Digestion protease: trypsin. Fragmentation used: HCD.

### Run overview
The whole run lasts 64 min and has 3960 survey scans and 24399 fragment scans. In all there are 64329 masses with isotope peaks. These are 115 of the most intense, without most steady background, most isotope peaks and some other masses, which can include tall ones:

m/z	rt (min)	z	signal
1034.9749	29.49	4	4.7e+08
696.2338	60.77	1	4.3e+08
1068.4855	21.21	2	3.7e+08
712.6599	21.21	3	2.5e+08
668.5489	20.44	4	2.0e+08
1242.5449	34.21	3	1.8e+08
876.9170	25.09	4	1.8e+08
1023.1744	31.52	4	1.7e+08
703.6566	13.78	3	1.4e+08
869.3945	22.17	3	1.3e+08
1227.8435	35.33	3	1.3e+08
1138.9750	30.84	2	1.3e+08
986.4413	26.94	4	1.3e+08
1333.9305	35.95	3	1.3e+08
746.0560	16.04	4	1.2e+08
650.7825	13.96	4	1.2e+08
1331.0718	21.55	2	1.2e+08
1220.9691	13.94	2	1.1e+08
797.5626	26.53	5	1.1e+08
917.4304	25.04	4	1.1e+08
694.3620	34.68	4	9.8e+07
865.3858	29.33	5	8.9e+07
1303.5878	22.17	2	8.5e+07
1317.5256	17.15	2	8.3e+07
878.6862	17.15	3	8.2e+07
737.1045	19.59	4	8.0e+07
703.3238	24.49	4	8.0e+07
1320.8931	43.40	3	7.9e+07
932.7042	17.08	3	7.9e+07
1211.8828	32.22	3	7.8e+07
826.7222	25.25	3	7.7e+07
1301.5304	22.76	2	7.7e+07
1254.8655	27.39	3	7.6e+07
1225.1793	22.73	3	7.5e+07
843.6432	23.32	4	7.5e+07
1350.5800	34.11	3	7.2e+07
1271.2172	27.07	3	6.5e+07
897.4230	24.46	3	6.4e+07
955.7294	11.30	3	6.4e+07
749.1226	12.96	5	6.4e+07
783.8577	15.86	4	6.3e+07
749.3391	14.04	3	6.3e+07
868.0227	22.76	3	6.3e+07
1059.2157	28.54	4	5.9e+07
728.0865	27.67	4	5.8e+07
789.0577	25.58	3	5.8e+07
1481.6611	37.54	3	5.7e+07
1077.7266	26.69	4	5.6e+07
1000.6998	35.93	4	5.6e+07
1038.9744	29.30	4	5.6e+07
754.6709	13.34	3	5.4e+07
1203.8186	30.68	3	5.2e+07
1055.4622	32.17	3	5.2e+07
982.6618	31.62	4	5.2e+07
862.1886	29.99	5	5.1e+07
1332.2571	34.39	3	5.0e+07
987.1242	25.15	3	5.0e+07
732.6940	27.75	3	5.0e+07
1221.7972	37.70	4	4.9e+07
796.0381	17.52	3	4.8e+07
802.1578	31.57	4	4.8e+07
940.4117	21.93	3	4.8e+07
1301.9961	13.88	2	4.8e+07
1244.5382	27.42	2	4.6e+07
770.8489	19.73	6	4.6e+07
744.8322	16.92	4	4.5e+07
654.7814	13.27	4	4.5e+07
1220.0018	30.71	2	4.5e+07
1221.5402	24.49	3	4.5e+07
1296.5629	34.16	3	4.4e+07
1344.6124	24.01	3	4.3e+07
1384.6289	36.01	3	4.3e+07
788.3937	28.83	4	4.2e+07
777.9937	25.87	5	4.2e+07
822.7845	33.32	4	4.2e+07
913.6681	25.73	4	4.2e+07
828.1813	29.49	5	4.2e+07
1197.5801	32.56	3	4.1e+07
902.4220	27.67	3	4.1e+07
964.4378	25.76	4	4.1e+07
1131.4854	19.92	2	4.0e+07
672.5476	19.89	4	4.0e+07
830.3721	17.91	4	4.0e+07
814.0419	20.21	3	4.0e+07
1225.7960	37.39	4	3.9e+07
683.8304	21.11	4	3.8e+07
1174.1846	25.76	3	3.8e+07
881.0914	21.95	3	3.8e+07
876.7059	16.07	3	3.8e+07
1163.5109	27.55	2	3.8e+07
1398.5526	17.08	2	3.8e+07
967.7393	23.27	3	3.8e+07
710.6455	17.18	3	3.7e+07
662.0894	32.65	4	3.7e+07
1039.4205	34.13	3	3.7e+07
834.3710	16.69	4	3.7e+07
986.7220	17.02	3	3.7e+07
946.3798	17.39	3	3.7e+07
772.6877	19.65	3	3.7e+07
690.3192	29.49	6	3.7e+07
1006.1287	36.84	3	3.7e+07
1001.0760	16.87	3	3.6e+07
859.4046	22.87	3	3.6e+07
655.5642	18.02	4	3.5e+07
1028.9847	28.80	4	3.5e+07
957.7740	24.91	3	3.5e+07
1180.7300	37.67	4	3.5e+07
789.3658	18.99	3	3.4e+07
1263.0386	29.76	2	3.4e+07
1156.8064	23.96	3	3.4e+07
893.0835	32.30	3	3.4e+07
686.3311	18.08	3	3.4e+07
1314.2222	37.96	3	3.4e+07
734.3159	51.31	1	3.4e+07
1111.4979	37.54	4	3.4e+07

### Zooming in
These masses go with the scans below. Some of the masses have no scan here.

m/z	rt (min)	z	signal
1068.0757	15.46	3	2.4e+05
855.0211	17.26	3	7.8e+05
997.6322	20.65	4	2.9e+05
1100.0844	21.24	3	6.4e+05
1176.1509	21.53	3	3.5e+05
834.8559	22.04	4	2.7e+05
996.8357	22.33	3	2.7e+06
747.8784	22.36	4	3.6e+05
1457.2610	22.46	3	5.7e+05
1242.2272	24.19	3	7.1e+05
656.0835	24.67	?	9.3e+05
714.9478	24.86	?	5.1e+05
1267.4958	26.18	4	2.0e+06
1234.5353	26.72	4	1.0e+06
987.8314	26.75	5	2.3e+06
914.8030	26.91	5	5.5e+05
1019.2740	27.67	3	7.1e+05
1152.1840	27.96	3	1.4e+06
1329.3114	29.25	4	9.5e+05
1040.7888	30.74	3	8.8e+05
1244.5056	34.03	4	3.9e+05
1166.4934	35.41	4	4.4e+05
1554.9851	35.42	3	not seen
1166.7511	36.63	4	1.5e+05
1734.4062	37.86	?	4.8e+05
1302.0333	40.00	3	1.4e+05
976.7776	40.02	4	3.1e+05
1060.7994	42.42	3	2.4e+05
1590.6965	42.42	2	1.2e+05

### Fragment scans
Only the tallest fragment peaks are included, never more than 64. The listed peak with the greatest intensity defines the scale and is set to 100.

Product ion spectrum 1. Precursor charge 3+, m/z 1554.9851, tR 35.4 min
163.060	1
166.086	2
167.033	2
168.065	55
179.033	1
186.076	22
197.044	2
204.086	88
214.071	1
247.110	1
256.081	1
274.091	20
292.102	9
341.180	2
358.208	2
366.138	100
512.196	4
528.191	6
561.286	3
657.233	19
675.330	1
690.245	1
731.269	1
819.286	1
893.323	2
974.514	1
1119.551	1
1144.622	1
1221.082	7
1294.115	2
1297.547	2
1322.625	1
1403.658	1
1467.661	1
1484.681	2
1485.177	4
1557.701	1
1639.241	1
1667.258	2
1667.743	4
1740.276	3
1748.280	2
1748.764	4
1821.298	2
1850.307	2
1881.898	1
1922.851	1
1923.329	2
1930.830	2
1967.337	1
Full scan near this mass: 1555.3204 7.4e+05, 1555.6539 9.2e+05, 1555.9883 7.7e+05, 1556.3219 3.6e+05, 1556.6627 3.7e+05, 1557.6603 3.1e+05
What each peak is: 358.208 (y3 +PNK) | 247.110 (b2 +VM(+15.99)) | 1297.547 (b12) | 1467.661 (b14 +GI) | 341.180 (y3-17) | 168.065 (oxonium HexNAc-2H2O) | 186.076 (oxonium HexNAc-H2O) | 204.086 (oxonium HexNAc) | 274.091 (oxonium NeuAc-H2O) | 292.102 (oxonium NeuAc) | 366.138 (oxonium HexHexNAc) | 512.196 (oxonium HexHexNAcFuc) | 528.191 (oxonium Hex2HexNAc) | 657.233 (oxonium HexHexNAcNeuAc) | 1119.551 (Y0^2+) | 1221.082 (Y1^2+) | 1294.115 (Y1+Fuc^2+) | 1322.625 (Y2^2+) | 1403.658 (Y3^2+) | 1484.681 (Y4^2+) | 1485.177 (Y4^2+ 13C)
Match: VM(+15.99)YTTQGGGEAWGISVLNPN(+2424.87)K (90%)

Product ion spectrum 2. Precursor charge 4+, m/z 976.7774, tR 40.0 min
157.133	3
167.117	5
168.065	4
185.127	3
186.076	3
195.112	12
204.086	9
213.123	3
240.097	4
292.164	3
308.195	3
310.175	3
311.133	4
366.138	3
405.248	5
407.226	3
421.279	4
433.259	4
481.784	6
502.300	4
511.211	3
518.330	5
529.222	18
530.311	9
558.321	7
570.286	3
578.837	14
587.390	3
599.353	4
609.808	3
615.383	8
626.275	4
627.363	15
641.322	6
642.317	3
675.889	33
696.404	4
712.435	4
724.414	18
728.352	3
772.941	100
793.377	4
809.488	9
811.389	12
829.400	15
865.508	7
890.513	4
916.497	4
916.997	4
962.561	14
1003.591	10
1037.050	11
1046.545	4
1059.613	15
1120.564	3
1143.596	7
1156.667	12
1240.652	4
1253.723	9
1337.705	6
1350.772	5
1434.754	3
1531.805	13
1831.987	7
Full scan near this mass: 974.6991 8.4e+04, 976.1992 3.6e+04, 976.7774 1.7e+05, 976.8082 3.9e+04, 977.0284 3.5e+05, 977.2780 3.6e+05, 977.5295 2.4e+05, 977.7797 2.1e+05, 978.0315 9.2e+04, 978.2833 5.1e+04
What each peak is: 558.321 (y6) | 865.508 (y9 +PPL) | 433.259 (y9^2+) | 962.561 (y10 +P) | 481.784 (y10^2+) | 1059.613 (y11 +P) | 530.311 (y11^2+) | 1156.667 (y12 +P) | 578.837 (y12^2+) | 1253.723 (y13 +P) | 627.363 (y13^2+) | 1350.772 (y14 +P) | 675.889 (y14^2+) | 724.414 (y15^2+ +P) | 772.941 (y16^2+ +P) | 916.497 (y19^2+ +SAE) | 1037.050 (y22^2+ +PGS) | 185.127 (b2 +AL) | 570.286 (b5 +EQQ) | 641.322 (b6 +A) | 728.352 (b7 +S) | 829.400 (b8 +T) | 1120.564 (b11 +PPP) | 1831.987 (b18) | 167.117 (b2-18) | 811.389 (b8-18) | 157.133 (a2) | 195.112 (internal PP) | 292.164 (internal PPP) | 308.195 (internal PPL) | 405.248 (internal PPPL) | 421.279 (internal PPLL) | 502.300 (internal PPPPL) | 518.330 (internal PPPLL) | 529.222 (internal PGSSAE) | 599.353 (internal PPPPPL) | 615.383 (internal PPPPLL) | 916.997 (y19^2+ 13C)
Match: ALEQQASTPPPPPPPPLLPGSSAEPPPPPPPPPLPSVGAK (90%)

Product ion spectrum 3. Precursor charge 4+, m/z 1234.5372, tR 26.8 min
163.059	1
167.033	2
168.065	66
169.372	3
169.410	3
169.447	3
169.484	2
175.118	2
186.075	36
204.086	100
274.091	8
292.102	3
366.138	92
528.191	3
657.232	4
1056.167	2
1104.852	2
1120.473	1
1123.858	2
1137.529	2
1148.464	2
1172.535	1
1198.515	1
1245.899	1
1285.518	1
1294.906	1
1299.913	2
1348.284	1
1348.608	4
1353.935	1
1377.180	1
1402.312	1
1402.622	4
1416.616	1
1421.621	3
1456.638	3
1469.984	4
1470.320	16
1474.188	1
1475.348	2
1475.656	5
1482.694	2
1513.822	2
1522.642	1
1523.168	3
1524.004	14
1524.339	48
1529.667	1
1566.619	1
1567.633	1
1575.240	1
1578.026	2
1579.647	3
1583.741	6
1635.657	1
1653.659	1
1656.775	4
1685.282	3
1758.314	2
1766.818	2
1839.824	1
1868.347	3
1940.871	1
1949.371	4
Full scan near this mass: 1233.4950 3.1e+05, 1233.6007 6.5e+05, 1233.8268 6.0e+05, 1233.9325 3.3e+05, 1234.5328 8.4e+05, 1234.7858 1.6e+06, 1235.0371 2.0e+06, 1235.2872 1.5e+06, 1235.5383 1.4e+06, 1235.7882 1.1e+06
What each peak is: none made
Match: unidentified

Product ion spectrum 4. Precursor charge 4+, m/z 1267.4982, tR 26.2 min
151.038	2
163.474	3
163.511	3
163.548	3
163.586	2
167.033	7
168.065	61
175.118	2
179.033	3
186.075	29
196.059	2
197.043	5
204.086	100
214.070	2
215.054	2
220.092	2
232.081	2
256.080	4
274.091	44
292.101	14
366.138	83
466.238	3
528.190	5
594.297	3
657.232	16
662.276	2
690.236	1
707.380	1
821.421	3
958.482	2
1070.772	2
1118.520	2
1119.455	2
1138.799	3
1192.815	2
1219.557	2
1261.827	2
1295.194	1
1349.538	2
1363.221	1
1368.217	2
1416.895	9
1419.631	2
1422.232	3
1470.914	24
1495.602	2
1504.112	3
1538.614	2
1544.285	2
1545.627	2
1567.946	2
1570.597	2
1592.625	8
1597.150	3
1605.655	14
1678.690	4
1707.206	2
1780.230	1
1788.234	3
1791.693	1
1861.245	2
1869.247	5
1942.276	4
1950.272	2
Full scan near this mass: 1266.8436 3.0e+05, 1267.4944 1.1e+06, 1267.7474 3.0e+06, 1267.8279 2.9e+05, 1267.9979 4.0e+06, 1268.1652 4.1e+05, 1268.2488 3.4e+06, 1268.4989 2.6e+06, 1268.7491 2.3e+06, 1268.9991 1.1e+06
What each peak is: 175.118 (y1 +R) | 466.238 (y4 +GSF) | 594.297 (y5 +Q) | 707.380 (y6 +I) | 821.421 (y7 +N) | 958.482 (y8 +H) | 1118.520 (y9 +C(+57.02)) | 1219.557 (y10 +T) | 1419.631 (y12 +AE) | 690.236 (b6) | 168.065 (oxonium HexNAc-2H2O) | 186.075 (oxonium HexNAc-H2O) | 204.086 (oxonium HexNAc) | 274.091 (oxonium NeuAc-H2O) | 292.101 (oxonium NeuAc) | 366.138 (oxonium HexHexNAc) | 528.190 (oxonium Hex2HexNAc) | 657.232 (oxonium HexHexNAcNeuAc) | 1070.772 (Y1^3+) | 1119.455 (Y1+Fuc^3+) | 1504.112 (Y0^2+) | 1605.655 (Y1^2+) | 1678.690 (Y1+Fuc^2+) | 1707.206 (Y2^2+) | 1780.230 (Y2+Fuc^2+) | 1869.247 (Y4^2+) | 1950.272 (Y5^2+)
Match: DVDEC(+57.02)ALGTHN(+2059.73)C(+57.02)SEAETC(+57.02)HNIQGSFR (90%)

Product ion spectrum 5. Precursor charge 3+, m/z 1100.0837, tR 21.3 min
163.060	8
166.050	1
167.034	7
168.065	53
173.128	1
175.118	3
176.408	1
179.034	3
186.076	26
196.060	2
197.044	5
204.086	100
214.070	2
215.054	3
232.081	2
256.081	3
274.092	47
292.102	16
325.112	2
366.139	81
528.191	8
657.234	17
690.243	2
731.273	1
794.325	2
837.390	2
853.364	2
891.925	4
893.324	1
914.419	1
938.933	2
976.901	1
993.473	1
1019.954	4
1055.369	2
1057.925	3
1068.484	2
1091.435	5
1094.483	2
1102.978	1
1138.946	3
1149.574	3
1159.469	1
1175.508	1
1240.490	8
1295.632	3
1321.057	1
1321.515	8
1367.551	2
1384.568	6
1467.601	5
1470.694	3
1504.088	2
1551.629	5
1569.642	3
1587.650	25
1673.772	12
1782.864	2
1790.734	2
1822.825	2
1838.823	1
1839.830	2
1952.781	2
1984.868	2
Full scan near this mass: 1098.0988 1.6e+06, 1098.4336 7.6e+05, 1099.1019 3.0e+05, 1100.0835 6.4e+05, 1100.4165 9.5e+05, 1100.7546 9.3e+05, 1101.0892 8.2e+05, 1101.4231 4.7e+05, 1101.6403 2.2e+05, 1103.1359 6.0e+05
What each peak is: 175.118 (y1 +R) | 853.364 (y6) | 168.065 (oxonium HexNAc-2H2O) | 186.076 (oxonium HexNAc-H2O) | 204.086 (oxonium HexNAc) | 274.092 (oxonium NeuAc-H2O) | 292.102 (oxonium NeuAc) | 366.139 (oxonium HexHexNAc) | 528.191 (oxonium Hex2HexNAc) | 657.234 (oxonium HexHexNAcNeuAc) | 794.325 (Y1^2+) | 976.901 (Y3^2+) | 1057.925 (Y4^2+) | 1138.946 (Y5^2+) | 1384.568 (Y0) | 1587.650 (Y1) | 1790.734 (Y2) | 1952.781 (Y3)
Match: N(+1913.68)GTC(+57.02)VC(+57.02)QENFR (90%)

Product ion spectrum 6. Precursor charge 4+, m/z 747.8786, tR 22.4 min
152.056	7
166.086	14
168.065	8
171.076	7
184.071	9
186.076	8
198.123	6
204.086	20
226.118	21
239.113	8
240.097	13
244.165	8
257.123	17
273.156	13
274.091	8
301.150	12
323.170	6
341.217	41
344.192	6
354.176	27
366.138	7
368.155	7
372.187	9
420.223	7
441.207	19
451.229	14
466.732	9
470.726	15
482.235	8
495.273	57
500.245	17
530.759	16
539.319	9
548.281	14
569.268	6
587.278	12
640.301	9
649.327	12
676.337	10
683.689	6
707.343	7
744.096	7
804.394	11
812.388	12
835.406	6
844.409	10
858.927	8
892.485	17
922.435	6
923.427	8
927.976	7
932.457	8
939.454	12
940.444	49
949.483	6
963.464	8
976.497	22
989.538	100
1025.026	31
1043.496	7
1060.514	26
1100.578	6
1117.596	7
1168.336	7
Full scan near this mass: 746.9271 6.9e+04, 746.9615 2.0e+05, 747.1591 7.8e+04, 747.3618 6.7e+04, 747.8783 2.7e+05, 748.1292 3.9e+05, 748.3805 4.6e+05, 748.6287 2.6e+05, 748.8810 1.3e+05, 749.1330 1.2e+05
What each peak is: 244.165 (y2 +PK) | 341.217 (y3 +P) | 539.319 (y5 +PT) | 892.485 (y8 +PQQ) | 989.538 (y9 +P) | 495.273 (y9^2+) | 1117.596 (y10 +Q) | 927.976 (y16^2+) | 976.497 (y17^2+ +P) | 1025.026 (y18^2+ +P) | 301.150 (b4) | 372.187 (b5 +A) | 500.245 (b6 +Q) | 587.278 (b7 +S) | 812.388 (b9 +PQ) | 940.444 (b10 +Q) | 1100.578 (y10-17) | 184.071 (b3-18) | 354.176 (b5-18) | 482.235 (b6-18) | 569.268 (b7-18) | 922.435 (b10-18) | 923.427 (b10-17) | 273.156 (a4) | 344.192 (a5) | 198.123 (internal PQ-28) | 226.118 (internal PQ) | 257.123 (internal QQ) | 323.170 (internal QPP) | 420.223 (internal QPPP) | 441.207 (internal QSPQ) | 451.229 (internal PQQP) | 548.281 (internal PQQPP) | 649.327 (internal PPQQPT) | 676.337 (internal PPPQQQ) | 707.343 (internal PPQQQQ)
Match: GSGVAQSPQQPPPQQQQQQPPQQPTPPK (99%)

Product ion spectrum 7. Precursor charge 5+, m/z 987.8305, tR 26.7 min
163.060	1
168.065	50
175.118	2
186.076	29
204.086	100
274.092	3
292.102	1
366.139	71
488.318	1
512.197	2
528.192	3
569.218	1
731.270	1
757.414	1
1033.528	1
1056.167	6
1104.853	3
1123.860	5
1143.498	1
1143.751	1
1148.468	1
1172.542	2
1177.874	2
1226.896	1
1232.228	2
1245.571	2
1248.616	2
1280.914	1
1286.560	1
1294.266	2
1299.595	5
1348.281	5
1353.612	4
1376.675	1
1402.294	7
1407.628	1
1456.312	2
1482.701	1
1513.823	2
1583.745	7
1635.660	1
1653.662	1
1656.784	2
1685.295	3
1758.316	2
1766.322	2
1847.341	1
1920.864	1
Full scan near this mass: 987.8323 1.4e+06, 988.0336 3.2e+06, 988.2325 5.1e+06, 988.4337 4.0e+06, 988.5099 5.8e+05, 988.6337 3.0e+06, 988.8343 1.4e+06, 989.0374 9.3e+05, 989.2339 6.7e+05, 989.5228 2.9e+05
What each peak is: none made
Match: unidentified

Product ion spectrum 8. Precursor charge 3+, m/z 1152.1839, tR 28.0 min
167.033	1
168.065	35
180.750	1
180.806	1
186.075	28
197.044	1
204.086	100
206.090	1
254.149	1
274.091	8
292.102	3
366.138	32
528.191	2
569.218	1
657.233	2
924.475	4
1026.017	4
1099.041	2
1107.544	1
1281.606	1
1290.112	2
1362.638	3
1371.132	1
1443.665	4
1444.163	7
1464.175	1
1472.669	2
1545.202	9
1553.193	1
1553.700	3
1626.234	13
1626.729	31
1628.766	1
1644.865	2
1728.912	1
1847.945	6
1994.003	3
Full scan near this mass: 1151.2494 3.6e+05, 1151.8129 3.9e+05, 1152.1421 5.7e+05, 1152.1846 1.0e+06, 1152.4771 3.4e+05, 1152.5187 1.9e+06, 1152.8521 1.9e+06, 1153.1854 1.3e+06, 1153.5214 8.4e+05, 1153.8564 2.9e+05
What each peak is: none made
Match: unassigned

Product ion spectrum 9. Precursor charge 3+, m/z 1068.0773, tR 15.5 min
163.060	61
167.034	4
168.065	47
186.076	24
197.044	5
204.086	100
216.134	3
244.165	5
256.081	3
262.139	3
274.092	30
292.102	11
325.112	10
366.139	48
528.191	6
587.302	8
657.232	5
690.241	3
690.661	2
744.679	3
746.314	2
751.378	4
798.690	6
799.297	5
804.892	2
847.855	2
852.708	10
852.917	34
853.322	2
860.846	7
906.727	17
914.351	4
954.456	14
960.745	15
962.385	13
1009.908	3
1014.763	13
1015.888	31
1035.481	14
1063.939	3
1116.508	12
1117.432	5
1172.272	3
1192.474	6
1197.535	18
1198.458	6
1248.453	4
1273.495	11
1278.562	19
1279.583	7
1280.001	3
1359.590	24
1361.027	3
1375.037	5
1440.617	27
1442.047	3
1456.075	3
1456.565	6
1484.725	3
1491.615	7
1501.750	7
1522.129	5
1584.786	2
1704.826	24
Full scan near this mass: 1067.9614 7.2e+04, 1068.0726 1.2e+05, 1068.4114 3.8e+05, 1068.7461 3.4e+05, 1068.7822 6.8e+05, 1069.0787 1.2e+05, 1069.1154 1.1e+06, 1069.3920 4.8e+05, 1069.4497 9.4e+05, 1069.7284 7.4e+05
What each peak is: none made
Match: unassigned

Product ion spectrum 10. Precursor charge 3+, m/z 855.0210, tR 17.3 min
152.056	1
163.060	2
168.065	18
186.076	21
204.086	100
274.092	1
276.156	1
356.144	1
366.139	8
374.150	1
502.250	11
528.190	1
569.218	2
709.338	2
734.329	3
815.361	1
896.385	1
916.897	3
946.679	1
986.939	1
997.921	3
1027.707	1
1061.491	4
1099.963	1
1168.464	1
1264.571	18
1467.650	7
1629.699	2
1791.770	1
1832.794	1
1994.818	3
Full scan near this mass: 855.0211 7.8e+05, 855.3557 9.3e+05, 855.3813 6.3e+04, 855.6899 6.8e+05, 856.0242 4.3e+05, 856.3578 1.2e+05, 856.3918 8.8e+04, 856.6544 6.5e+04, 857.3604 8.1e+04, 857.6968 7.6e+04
What each peak is: 276.156 (y2 +EK) | 502.250 (y4 +PE) | 374.150 (b3 +VNC(+57.02)) | 356.144 (b3-18) | 168.065 (oxonium HexNAc-2H2O) | 186.076 (oxonium HexNAc-H2O) | 204.086 (oxonium HexNAc) | 366.139 (oxonium HexHexNAc) | 528.190 (oxonium Hex2HexNAc) | 734.329 (Y2^2+) | 815.361 (Y3^2+) | 896.385 (Y4^2+) | 1061.491 (Y0) | 1264.571 (Y1) | 1467.650 (Y2) | 1629.699 (Y3) | 1791.770 (Y4)
Match: VN(+1501.56)C(+57.02)SVPEEK (90%)

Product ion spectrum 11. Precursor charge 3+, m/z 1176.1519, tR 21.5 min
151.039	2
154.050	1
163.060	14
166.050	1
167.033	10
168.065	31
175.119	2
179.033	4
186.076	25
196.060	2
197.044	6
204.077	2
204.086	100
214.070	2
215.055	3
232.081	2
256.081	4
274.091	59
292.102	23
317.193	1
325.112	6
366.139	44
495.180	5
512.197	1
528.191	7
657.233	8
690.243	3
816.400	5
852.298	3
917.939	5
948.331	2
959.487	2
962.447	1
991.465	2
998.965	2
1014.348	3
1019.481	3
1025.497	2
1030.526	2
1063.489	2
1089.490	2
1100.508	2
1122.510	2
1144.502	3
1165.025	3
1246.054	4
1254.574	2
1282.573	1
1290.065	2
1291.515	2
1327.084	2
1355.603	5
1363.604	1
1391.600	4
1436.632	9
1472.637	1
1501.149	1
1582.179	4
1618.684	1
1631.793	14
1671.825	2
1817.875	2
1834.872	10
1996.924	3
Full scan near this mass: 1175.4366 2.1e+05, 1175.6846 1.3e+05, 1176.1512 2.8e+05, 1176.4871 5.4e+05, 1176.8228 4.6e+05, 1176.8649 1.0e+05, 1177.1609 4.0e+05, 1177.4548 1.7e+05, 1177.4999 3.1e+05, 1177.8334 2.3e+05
What each peak is: none made
Match: not identified

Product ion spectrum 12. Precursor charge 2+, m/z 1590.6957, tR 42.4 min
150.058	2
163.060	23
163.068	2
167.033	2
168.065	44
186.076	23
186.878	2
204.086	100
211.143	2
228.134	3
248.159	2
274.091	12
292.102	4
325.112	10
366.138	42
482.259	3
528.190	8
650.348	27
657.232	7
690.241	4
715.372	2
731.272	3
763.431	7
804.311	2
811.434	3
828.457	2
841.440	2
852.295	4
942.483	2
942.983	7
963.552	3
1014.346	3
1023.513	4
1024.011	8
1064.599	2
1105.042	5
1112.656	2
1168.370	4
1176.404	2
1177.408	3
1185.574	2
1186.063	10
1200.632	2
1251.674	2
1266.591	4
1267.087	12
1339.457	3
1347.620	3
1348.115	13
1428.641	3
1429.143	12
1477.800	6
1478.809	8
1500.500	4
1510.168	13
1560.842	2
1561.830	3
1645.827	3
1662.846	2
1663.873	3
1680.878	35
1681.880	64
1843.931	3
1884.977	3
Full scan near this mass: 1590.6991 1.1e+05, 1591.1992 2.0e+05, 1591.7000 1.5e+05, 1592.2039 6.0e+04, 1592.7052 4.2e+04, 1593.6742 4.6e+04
What each peak is: 248.159 (y2 +TK) | 482.259 (y4 +SF) | 650.348 (y6 +PA) | 763.431 (y7 +L) | 963.552 (y9 +SL) | 1064.599 (y10 +T) | 228.134 (b2 +LN) | 715.372 (b6) | 828.457 (b7 +L) | 811.434 (b7-17) | 168.065 (oxonium HexNAc-2H2O) | 186.076 (oxonium HexNAc-H2O) | 204.086 (oxonium HexNAc) | 366.138 (oxonium HexHexNAc) | 528.190 (oxonium Hex2HexNAc) | 942.483 (Y2^2+) | 1023.513 (Y3^2+) | 1477.800 (Y0) | 1680.878 (Y1) | 211.143 (internal LP) | 1024.011 (Y3^2+ 13C) | 1478.809 (Y0 13C) | 1681.880 (Y1 13C)
Match: LNWTSLLPASFTK plus an N-glycan near 1703 Da; its composition is open (90%)

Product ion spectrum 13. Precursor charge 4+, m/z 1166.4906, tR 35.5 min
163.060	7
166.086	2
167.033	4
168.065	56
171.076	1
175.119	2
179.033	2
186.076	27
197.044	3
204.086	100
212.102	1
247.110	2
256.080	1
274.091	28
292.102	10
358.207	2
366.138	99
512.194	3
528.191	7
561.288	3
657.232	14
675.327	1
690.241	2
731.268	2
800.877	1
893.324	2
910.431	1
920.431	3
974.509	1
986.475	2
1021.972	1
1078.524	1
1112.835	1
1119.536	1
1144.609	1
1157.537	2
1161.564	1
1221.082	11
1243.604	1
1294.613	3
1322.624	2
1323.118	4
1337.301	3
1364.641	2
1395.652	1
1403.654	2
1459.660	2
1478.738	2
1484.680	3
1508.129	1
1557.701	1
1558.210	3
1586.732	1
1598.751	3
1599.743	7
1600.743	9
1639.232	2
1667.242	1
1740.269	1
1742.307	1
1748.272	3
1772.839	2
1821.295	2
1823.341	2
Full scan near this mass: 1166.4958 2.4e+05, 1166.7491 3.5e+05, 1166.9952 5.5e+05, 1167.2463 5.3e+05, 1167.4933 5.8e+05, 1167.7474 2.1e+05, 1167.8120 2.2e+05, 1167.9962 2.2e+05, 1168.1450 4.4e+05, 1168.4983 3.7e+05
What each peak is: none made
Match: no peptide assigned

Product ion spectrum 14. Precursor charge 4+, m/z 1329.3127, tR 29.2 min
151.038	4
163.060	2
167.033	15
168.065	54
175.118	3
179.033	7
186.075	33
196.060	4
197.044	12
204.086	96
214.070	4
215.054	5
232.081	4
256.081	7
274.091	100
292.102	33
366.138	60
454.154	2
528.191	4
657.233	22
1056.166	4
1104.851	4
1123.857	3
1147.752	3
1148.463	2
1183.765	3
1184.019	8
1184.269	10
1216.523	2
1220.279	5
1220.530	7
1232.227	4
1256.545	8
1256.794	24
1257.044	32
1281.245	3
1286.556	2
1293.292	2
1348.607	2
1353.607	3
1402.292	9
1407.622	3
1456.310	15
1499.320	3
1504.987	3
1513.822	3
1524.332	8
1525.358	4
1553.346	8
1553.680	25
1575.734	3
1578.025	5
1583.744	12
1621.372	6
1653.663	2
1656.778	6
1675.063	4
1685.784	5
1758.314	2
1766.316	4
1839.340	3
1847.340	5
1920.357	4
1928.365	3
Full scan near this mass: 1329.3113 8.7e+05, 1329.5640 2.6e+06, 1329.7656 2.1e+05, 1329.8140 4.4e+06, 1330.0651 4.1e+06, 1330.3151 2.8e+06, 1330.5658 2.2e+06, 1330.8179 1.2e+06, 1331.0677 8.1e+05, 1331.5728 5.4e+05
What each peak is: none made
Match: no reliable match

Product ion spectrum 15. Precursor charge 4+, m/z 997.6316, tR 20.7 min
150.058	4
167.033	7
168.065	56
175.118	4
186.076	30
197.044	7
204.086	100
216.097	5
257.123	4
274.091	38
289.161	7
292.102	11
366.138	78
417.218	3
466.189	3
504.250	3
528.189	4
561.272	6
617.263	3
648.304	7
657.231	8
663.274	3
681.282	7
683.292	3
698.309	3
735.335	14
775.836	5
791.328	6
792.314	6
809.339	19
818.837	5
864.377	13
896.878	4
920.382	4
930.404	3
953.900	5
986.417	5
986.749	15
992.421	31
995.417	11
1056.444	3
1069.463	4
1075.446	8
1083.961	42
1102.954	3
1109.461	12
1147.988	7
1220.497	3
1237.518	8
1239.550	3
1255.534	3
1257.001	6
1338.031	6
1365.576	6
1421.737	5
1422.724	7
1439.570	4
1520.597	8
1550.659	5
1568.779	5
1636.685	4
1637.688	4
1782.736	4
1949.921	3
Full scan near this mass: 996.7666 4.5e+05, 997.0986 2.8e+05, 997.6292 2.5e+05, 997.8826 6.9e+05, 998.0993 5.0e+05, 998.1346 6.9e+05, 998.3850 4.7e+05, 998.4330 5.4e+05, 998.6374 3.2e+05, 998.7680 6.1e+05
What each peak is: none made
Match: no peptide assigned

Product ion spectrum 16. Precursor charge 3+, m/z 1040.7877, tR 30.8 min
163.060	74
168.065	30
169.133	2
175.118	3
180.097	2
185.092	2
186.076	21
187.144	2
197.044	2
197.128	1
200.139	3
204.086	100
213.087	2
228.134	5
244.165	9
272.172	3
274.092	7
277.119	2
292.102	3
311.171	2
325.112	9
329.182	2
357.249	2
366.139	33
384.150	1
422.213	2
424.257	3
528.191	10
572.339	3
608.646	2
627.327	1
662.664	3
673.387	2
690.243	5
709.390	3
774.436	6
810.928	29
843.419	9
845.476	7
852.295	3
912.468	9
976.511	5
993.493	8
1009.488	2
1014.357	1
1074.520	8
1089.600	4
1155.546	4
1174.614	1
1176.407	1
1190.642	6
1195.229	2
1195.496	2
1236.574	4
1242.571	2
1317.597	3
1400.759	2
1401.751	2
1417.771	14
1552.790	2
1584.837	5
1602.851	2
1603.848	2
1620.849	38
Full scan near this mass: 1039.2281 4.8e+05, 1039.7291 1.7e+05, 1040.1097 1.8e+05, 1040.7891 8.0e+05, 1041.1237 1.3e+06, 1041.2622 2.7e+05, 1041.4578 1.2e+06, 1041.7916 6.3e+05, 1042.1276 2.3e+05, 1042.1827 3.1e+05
What each peak is: 244.165 (y2 +PK) | 357.249 (y3 +L) | 572.339 (y5 +SQ) | 673.387 (y6 +T) | 774.436 (y7 +T) | 845.476 (y8 +A) | 976.511 (y9 +M) | 1089.600 (y10 +L) | 1190.642 (y11 +T) | 228.134 (b2 +NL) | 329.182 (b3 +T) | 1174.614 (b11) | 311.171 (b3-18) | 424.257 (b4-18) | 200.139 (a2) | 168.065 (oxonium HexNAc-2H2O) | 186.076 (oxonium HexNAc-H2O) | 204.086 (oxonium HexNAc) | 366.139 (oxonium HexHexNAc) | 528.191 (oxonium Hex2HexNAc) | 608.646 (Y2^3+) | 662.664 (Y3^3+) | 709.390 (Y0^2+) | 810.928 (Y1^2+) | 912.468 (Y2^2+) | 993.493 (Y3^2+) | 1074.520 (Y4^2+) | 1155.546 (Y5^2+) | 1417.771 (Y0) | 1620.849 (Y1)
Match: NLTLMATTSQLPK plus an N-glycan near 1703 Da; its composition is open (90%)

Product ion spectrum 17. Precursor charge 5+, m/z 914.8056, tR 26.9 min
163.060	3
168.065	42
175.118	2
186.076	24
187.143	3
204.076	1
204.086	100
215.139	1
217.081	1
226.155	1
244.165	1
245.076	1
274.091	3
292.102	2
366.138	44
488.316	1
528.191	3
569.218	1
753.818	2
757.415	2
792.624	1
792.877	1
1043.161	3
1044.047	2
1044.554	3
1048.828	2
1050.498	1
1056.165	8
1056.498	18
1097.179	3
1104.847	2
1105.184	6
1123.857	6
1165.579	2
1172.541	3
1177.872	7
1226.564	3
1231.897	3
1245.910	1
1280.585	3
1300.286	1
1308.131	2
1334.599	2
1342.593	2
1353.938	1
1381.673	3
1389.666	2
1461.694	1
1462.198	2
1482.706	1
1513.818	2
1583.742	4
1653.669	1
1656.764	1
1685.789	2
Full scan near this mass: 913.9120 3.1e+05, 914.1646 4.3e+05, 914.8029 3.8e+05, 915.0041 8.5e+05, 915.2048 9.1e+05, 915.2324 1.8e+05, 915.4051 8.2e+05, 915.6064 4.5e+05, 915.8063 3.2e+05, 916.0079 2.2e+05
What each peak is: none made
Match: not identified

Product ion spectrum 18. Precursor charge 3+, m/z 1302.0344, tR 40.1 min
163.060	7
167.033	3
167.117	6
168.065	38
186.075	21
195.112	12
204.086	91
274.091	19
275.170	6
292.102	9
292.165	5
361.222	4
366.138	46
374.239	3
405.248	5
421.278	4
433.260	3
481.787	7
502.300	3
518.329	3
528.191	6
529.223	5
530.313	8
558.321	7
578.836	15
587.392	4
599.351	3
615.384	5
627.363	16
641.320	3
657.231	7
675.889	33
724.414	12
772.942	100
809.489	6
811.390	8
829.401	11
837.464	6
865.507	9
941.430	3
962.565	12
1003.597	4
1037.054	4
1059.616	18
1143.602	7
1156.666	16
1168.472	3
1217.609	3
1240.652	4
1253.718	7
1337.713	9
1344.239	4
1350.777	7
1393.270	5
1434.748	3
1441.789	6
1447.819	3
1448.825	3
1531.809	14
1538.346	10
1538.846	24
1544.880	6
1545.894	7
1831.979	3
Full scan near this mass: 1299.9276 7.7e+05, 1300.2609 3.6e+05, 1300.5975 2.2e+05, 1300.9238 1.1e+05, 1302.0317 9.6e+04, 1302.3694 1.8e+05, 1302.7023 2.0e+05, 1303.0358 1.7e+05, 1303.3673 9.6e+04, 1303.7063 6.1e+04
The same neutral mass as scan 2, at another charge and at about the same time. The peaks in common include that scan's y12^2+, y13, y13^2+, y14, y14^2+, y15^2+, y16^2+ and y22^2+.
What each peak is: 275.170 (y3 +GAK) | 374.239 (y4 +V) | 558.321 (y6 +PS) | 865.507 (y9 +PPL) | 433.260 (y9^2+) | 962.565 (y10 +P) | 481.787 (y10^2+) | 1059.616 (y11 +P) | 530.313 (y11^2+) | 1156.666 (y12 +P) | 578.836 (y12^2+) | 1253.718 (y13 +P) | 627.363 (y13^2+) | 1350.777 (y14 +P) | 675.889 (y14^2+) | 1447.819 (y15 +P) | 724.414 (y15^2+) | 1544.880 (y16 +P) | 772.942 (y16^2+) | 837.464 (y17^2+ +E) | 1037.054 (y22^2+) | 1344.239 (y28^2+) | 1538.346 (y32^2+) | 1240.652 (y38^3+) | 641.320 (b6) | 829.401 (b8 +ST) | 1217.609 (b12) | 1831.979 (b18) | 167.117 (b2-18) | 811.390 (b8-18) | 195.112 (internal PP) | 292.165 (internal PPP) | 405.248 (internal PPPL) | 421.278 (internal PPLL) | 502.300 (internal PPPPL) | 518.329 (internal PPPLL) | 529.223 (internal PGSSAE) | 599.351 (internal PPPPPL) | 615.384 (internal PPPPLL) | 1448.825 (y15 13C) | 1538.846 (y32^2+ 13C) | 1545.894 (y16 13C)
Match: ALEQQASTPPPPPPPPLLPGSSAEPPPPPPPPPLPSVGAK (90%)

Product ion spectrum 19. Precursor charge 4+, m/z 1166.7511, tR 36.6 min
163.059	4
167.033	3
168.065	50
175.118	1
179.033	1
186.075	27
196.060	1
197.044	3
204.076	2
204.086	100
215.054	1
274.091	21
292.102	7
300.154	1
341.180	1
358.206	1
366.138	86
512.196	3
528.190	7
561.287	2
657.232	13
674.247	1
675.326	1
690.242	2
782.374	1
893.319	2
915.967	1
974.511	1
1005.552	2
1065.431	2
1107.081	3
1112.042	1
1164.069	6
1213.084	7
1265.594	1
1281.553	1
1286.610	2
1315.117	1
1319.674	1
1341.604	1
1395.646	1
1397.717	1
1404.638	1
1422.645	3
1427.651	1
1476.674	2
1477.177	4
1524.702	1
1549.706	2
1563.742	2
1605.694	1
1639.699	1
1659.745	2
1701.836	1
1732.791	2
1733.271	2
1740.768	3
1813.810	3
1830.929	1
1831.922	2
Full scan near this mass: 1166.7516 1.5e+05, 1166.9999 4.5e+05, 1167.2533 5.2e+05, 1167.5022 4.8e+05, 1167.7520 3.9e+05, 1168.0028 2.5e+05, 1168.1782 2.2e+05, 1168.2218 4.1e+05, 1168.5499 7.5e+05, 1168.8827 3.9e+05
What each peak is: none made
Match: not identified

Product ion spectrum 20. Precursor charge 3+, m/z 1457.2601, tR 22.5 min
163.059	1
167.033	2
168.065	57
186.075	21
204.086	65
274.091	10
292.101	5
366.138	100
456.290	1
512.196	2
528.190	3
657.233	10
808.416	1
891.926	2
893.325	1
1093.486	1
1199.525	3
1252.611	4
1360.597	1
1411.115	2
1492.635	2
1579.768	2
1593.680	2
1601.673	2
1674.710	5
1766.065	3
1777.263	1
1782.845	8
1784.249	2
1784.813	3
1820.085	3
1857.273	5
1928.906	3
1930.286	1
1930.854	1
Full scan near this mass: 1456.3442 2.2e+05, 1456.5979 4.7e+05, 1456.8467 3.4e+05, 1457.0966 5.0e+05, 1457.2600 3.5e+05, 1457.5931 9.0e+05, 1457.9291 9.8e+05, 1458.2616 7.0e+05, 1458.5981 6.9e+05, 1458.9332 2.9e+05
What each peak is: none made
Match: unidentified

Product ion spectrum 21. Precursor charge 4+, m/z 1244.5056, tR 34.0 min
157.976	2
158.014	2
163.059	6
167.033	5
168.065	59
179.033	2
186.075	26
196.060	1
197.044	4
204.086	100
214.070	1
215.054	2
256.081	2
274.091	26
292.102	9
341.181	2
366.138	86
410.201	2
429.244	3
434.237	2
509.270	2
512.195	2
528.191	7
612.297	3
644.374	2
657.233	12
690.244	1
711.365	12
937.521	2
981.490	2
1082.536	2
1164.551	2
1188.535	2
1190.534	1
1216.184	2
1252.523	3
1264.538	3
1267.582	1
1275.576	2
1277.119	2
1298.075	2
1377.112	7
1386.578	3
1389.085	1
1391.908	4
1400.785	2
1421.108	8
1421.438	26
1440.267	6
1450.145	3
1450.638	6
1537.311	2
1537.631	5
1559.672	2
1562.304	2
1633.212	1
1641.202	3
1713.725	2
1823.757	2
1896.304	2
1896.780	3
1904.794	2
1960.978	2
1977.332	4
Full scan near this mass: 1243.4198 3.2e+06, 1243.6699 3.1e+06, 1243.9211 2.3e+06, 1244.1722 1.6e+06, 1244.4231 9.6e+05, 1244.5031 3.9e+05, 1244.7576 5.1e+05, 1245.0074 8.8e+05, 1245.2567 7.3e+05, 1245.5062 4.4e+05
What each peak is: none made
Match: no reliable match

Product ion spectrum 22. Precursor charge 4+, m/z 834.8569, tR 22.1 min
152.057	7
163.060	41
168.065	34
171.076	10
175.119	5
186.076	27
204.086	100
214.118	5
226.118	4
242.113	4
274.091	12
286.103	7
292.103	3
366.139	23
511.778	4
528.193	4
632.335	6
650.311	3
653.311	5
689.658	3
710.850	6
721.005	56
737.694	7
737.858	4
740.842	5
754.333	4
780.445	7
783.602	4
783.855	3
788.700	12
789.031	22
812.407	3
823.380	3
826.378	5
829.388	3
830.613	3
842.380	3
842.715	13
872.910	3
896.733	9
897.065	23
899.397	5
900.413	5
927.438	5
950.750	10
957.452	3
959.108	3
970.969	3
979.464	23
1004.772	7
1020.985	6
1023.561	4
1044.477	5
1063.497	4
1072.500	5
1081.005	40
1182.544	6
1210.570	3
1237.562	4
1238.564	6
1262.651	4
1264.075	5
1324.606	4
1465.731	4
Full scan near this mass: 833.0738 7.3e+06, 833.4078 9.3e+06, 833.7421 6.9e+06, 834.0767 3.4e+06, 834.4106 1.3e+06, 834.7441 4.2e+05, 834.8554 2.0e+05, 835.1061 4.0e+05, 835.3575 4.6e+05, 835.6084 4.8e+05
What each peak is: 175.119 (y1 +R) | 1324.606 (y10) | 872.910 (y13^2+ +TYR) | 214.118 (b2 +NV) | 168.065 (oxonium HexNAc-2H2O) | 186.076 (oxonium HexNAc-H2O) | 204.086 (oxonium HexNAc) | 366.139 (oxonium HexHexNAc) | 528.193 (oxonium Hex2HexNAc) | 653.311 (Y0^3+) | 721.005 (Y1^3+) | 788.700 (Y2^3+) | 842.715 (Y3^3+) | 896.733 (Y4^3+) | 950.750 (Y5^3+) | 979.464 (Y0^2+) | 1081.005 (Y1^2+) | 1182.544 (Y2^2+) | 789.031 (Y2^3+ 13C) | 897.065 (Y4^3+ 13C)
Match: NVTYRPHC(+57.02)HIC(+57.02)FTPR plus an N-glycan near 1378 Da; its composition is open (90%)

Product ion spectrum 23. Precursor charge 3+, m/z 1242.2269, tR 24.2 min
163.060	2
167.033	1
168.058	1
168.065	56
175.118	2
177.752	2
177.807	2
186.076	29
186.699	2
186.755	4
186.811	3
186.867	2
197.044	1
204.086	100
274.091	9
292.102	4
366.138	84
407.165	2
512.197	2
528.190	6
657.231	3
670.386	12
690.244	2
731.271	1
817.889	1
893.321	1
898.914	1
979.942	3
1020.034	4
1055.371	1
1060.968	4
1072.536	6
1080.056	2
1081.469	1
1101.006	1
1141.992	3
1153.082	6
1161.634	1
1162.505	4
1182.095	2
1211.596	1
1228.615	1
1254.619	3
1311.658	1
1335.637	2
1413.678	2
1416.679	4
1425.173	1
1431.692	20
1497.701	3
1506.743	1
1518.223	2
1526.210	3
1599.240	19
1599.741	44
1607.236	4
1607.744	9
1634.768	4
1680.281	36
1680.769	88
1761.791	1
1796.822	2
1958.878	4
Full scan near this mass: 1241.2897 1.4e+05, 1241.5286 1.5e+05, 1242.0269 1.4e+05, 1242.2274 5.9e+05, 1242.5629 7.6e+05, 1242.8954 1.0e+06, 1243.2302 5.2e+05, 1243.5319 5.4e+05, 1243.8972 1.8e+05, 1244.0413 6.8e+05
What each peak is: none made
Match: no peptide assigned

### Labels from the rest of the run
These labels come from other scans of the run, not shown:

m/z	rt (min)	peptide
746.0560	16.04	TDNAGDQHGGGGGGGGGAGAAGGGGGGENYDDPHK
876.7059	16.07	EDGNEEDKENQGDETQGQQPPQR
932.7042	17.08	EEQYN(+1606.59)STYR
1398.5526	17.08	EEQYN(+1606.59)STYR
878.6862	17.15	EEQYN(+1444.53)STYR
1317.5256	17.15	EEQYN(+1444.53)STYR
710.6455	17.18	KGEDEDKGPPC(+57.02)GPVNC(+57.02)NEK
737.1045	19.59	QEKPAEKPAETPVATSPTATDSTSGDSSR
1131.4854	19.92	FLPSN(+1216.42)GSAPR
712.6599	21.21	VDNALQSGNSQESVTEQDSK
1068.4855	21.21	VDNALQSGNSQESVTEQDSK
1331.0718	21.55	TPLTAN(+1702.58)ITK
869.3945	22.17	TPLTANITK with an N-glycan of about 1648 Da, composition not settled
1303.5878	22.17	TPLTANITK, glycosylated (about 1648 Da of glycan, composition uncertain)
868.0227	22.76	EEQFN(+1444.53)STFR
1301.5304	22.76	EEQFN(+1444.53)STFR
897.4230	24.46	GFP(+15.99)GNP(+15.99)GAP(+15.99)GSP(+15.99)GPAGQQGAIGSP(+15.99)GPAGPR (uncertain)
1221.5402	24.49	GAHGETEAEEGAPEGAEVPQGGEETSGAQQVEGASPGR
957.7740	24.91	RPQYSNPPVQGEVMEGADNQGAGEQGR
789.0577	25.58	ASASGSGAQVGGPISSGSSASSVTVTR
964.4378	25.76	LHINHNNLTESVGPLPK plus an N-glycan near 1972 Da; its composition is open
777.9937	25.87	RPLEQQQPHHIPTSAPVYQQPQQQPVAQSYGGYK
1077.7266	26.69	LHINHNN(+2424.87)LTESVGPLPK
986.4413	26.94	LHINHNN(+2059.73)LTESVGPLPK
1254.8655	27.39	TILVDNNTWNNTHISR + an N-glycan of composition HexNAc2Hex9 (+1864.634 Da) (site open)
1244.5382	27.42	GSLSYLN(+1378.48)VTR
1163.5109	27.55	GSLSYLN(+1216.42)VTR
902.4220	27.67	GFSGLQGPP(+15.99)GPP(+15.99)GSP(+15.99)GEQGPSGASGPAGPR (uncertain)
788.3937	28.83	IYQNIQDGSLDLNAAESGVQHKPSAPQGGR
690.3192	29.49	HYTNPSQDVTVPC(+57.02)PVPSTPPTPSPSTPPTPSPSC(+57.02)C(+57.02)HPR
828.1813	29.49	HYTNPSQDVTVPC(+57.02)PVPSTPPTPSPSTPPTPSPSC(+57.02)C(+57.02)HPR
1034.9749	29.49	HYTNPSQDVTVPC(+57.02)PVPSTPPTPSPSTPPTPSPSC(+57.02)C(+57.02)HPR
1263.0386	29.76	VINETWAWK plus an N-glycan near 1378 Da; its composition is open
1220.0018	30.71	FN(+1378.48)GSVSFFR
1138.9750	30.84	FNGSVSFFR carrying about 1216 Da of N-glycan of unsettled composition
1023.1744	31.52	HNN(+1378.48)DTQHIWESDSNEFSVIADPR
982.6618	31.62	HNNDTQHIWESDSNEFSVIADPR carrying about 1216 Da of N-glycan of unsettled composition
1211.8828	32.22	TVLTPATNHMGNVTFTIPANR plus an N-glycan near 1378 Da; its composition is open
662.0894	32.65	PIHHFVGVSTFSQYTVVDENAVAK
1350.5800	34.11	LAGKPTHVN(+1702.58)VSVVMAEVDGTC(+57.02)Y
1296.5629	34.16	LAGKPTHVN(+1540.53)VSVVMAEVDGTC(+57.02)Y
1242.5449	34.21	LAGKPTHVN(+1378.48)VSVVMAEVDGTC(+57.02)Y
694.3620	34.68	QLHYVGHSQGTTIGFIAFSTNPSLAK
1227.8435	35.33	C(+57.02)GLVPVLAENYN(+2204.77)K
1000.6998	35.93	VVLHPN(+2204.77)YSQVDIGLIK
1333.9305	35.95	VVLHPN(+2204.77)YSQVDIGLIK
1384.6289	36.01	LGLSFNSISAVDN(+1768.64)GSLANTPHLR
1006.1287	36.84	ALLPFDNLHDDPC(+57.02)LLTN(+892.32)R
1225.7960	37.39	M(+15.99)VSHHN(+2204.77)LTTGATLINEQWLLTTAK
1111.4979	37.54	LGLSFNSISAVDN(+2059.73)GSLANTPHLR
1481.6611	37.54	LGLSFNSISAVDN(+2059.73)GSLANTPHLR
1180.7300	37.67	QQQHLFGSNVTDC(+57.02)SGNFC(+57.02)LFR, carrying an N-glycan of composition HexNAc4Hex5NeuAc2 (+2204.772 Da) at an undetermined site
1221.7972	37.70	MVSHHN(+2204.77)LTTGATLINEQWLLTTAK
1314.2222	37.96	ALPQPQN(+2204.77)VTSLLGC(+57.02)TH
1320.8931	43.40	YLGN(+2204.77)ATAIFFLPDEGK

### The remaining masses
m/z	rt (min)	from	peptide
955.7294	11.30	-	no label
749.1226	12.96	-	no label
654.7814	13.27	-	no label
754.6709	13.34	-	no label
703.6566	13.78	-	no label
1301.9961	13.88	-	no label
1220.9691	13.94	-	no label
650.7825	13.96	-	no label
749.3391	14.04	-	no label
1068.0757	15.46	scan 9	no label
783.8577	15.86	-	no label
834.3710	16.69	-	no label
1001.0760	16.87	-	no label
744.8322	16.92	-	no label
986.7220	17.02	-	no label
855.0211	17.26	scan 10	VN(+1501.56)C(+57.02)SVPEEK
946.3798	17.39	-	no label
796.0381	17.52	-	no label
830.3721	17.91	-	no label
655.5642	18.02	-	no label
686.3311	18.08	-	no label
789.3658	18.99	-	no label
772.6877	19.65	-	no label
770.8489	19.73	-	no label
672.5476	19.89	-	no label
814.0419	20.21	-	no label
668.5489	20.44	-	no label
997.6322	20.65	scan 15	no label
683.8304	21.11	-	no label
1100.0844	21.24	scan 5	N(+1913.68)GTC(+57.02)VC(+57.02)QENFR
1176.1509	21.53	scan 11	no label
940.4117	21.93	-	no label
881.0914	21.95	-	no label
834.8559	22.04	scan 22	NVTYRPHC(+57.02)HIC(+57.02)FTPR with an N-glycan of about 1378 Da, composition not settled
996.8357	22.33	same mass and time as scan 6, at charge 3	GSGVAQSPQQPPPQQQQQQPPQQPTPPK
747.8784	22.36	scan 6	GSGVAQSPQQPPPQQQQQQPPQQPTPPK
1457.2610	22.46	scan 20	no label
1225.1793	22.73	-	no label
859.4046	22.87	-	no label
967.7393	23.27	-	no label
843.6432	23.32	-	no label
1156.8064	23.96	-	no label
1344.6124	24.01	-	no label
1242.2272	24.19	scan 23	no label
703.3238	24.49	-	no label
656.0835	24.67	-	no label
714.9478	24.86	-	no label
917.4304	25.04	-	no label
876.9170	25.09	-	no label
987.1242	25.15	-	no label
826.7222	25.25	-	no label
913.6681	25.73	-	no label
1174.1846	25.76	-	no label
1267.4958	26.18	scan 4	DVDEC(+57.02)ALGTHN(+2059.73)C(+57.02)SEAETC(+57.02)HNIQGSFR
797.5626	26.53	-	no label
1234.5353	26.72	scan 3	no label
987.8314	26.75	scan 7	no label
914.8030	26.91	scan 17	no label
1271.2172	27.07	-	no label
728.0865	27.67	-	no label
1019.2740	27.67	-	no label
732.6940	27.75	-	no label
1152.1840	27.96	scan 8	no label
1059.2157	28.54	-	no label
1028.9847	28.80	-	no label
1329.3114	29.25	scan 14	no label
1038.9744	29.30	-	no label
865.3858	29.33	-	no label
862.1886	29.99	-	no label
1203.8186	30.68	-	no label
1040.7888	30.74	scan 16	NLTLMATTSQLPK carrying about 1703 Da of N-glycan of unsettled composition
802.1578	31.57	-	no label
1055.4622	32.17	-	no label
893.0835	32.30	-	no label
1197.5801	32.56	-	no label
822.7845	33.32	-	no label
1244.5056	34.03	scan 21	no label
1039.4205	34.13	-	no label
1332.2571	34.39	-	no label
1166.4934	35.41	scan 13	no label
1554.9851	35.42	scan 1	VM(+15.99)YTTQGGGEAWGISVLNPN(+2424.87)K
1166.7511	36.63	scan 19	no label
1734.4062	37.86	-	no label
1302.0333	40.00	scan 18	ALEQQASTPPPPPPPPLLPGSSAEPPPPPPPPPLPSVGAK
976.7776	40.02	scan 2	ALEQQASTPPPPPPPPLLPGSSAEPPPPPPPPPLPSVGAK
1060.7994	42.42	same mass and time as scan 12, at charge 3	LNWTSLLPASFTK with an N-glycan of about 1703 Da, composition not settled
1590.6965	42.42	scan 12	LNWTSLLPASFTK plus an N-glycan near 1703 Da; its composition is open
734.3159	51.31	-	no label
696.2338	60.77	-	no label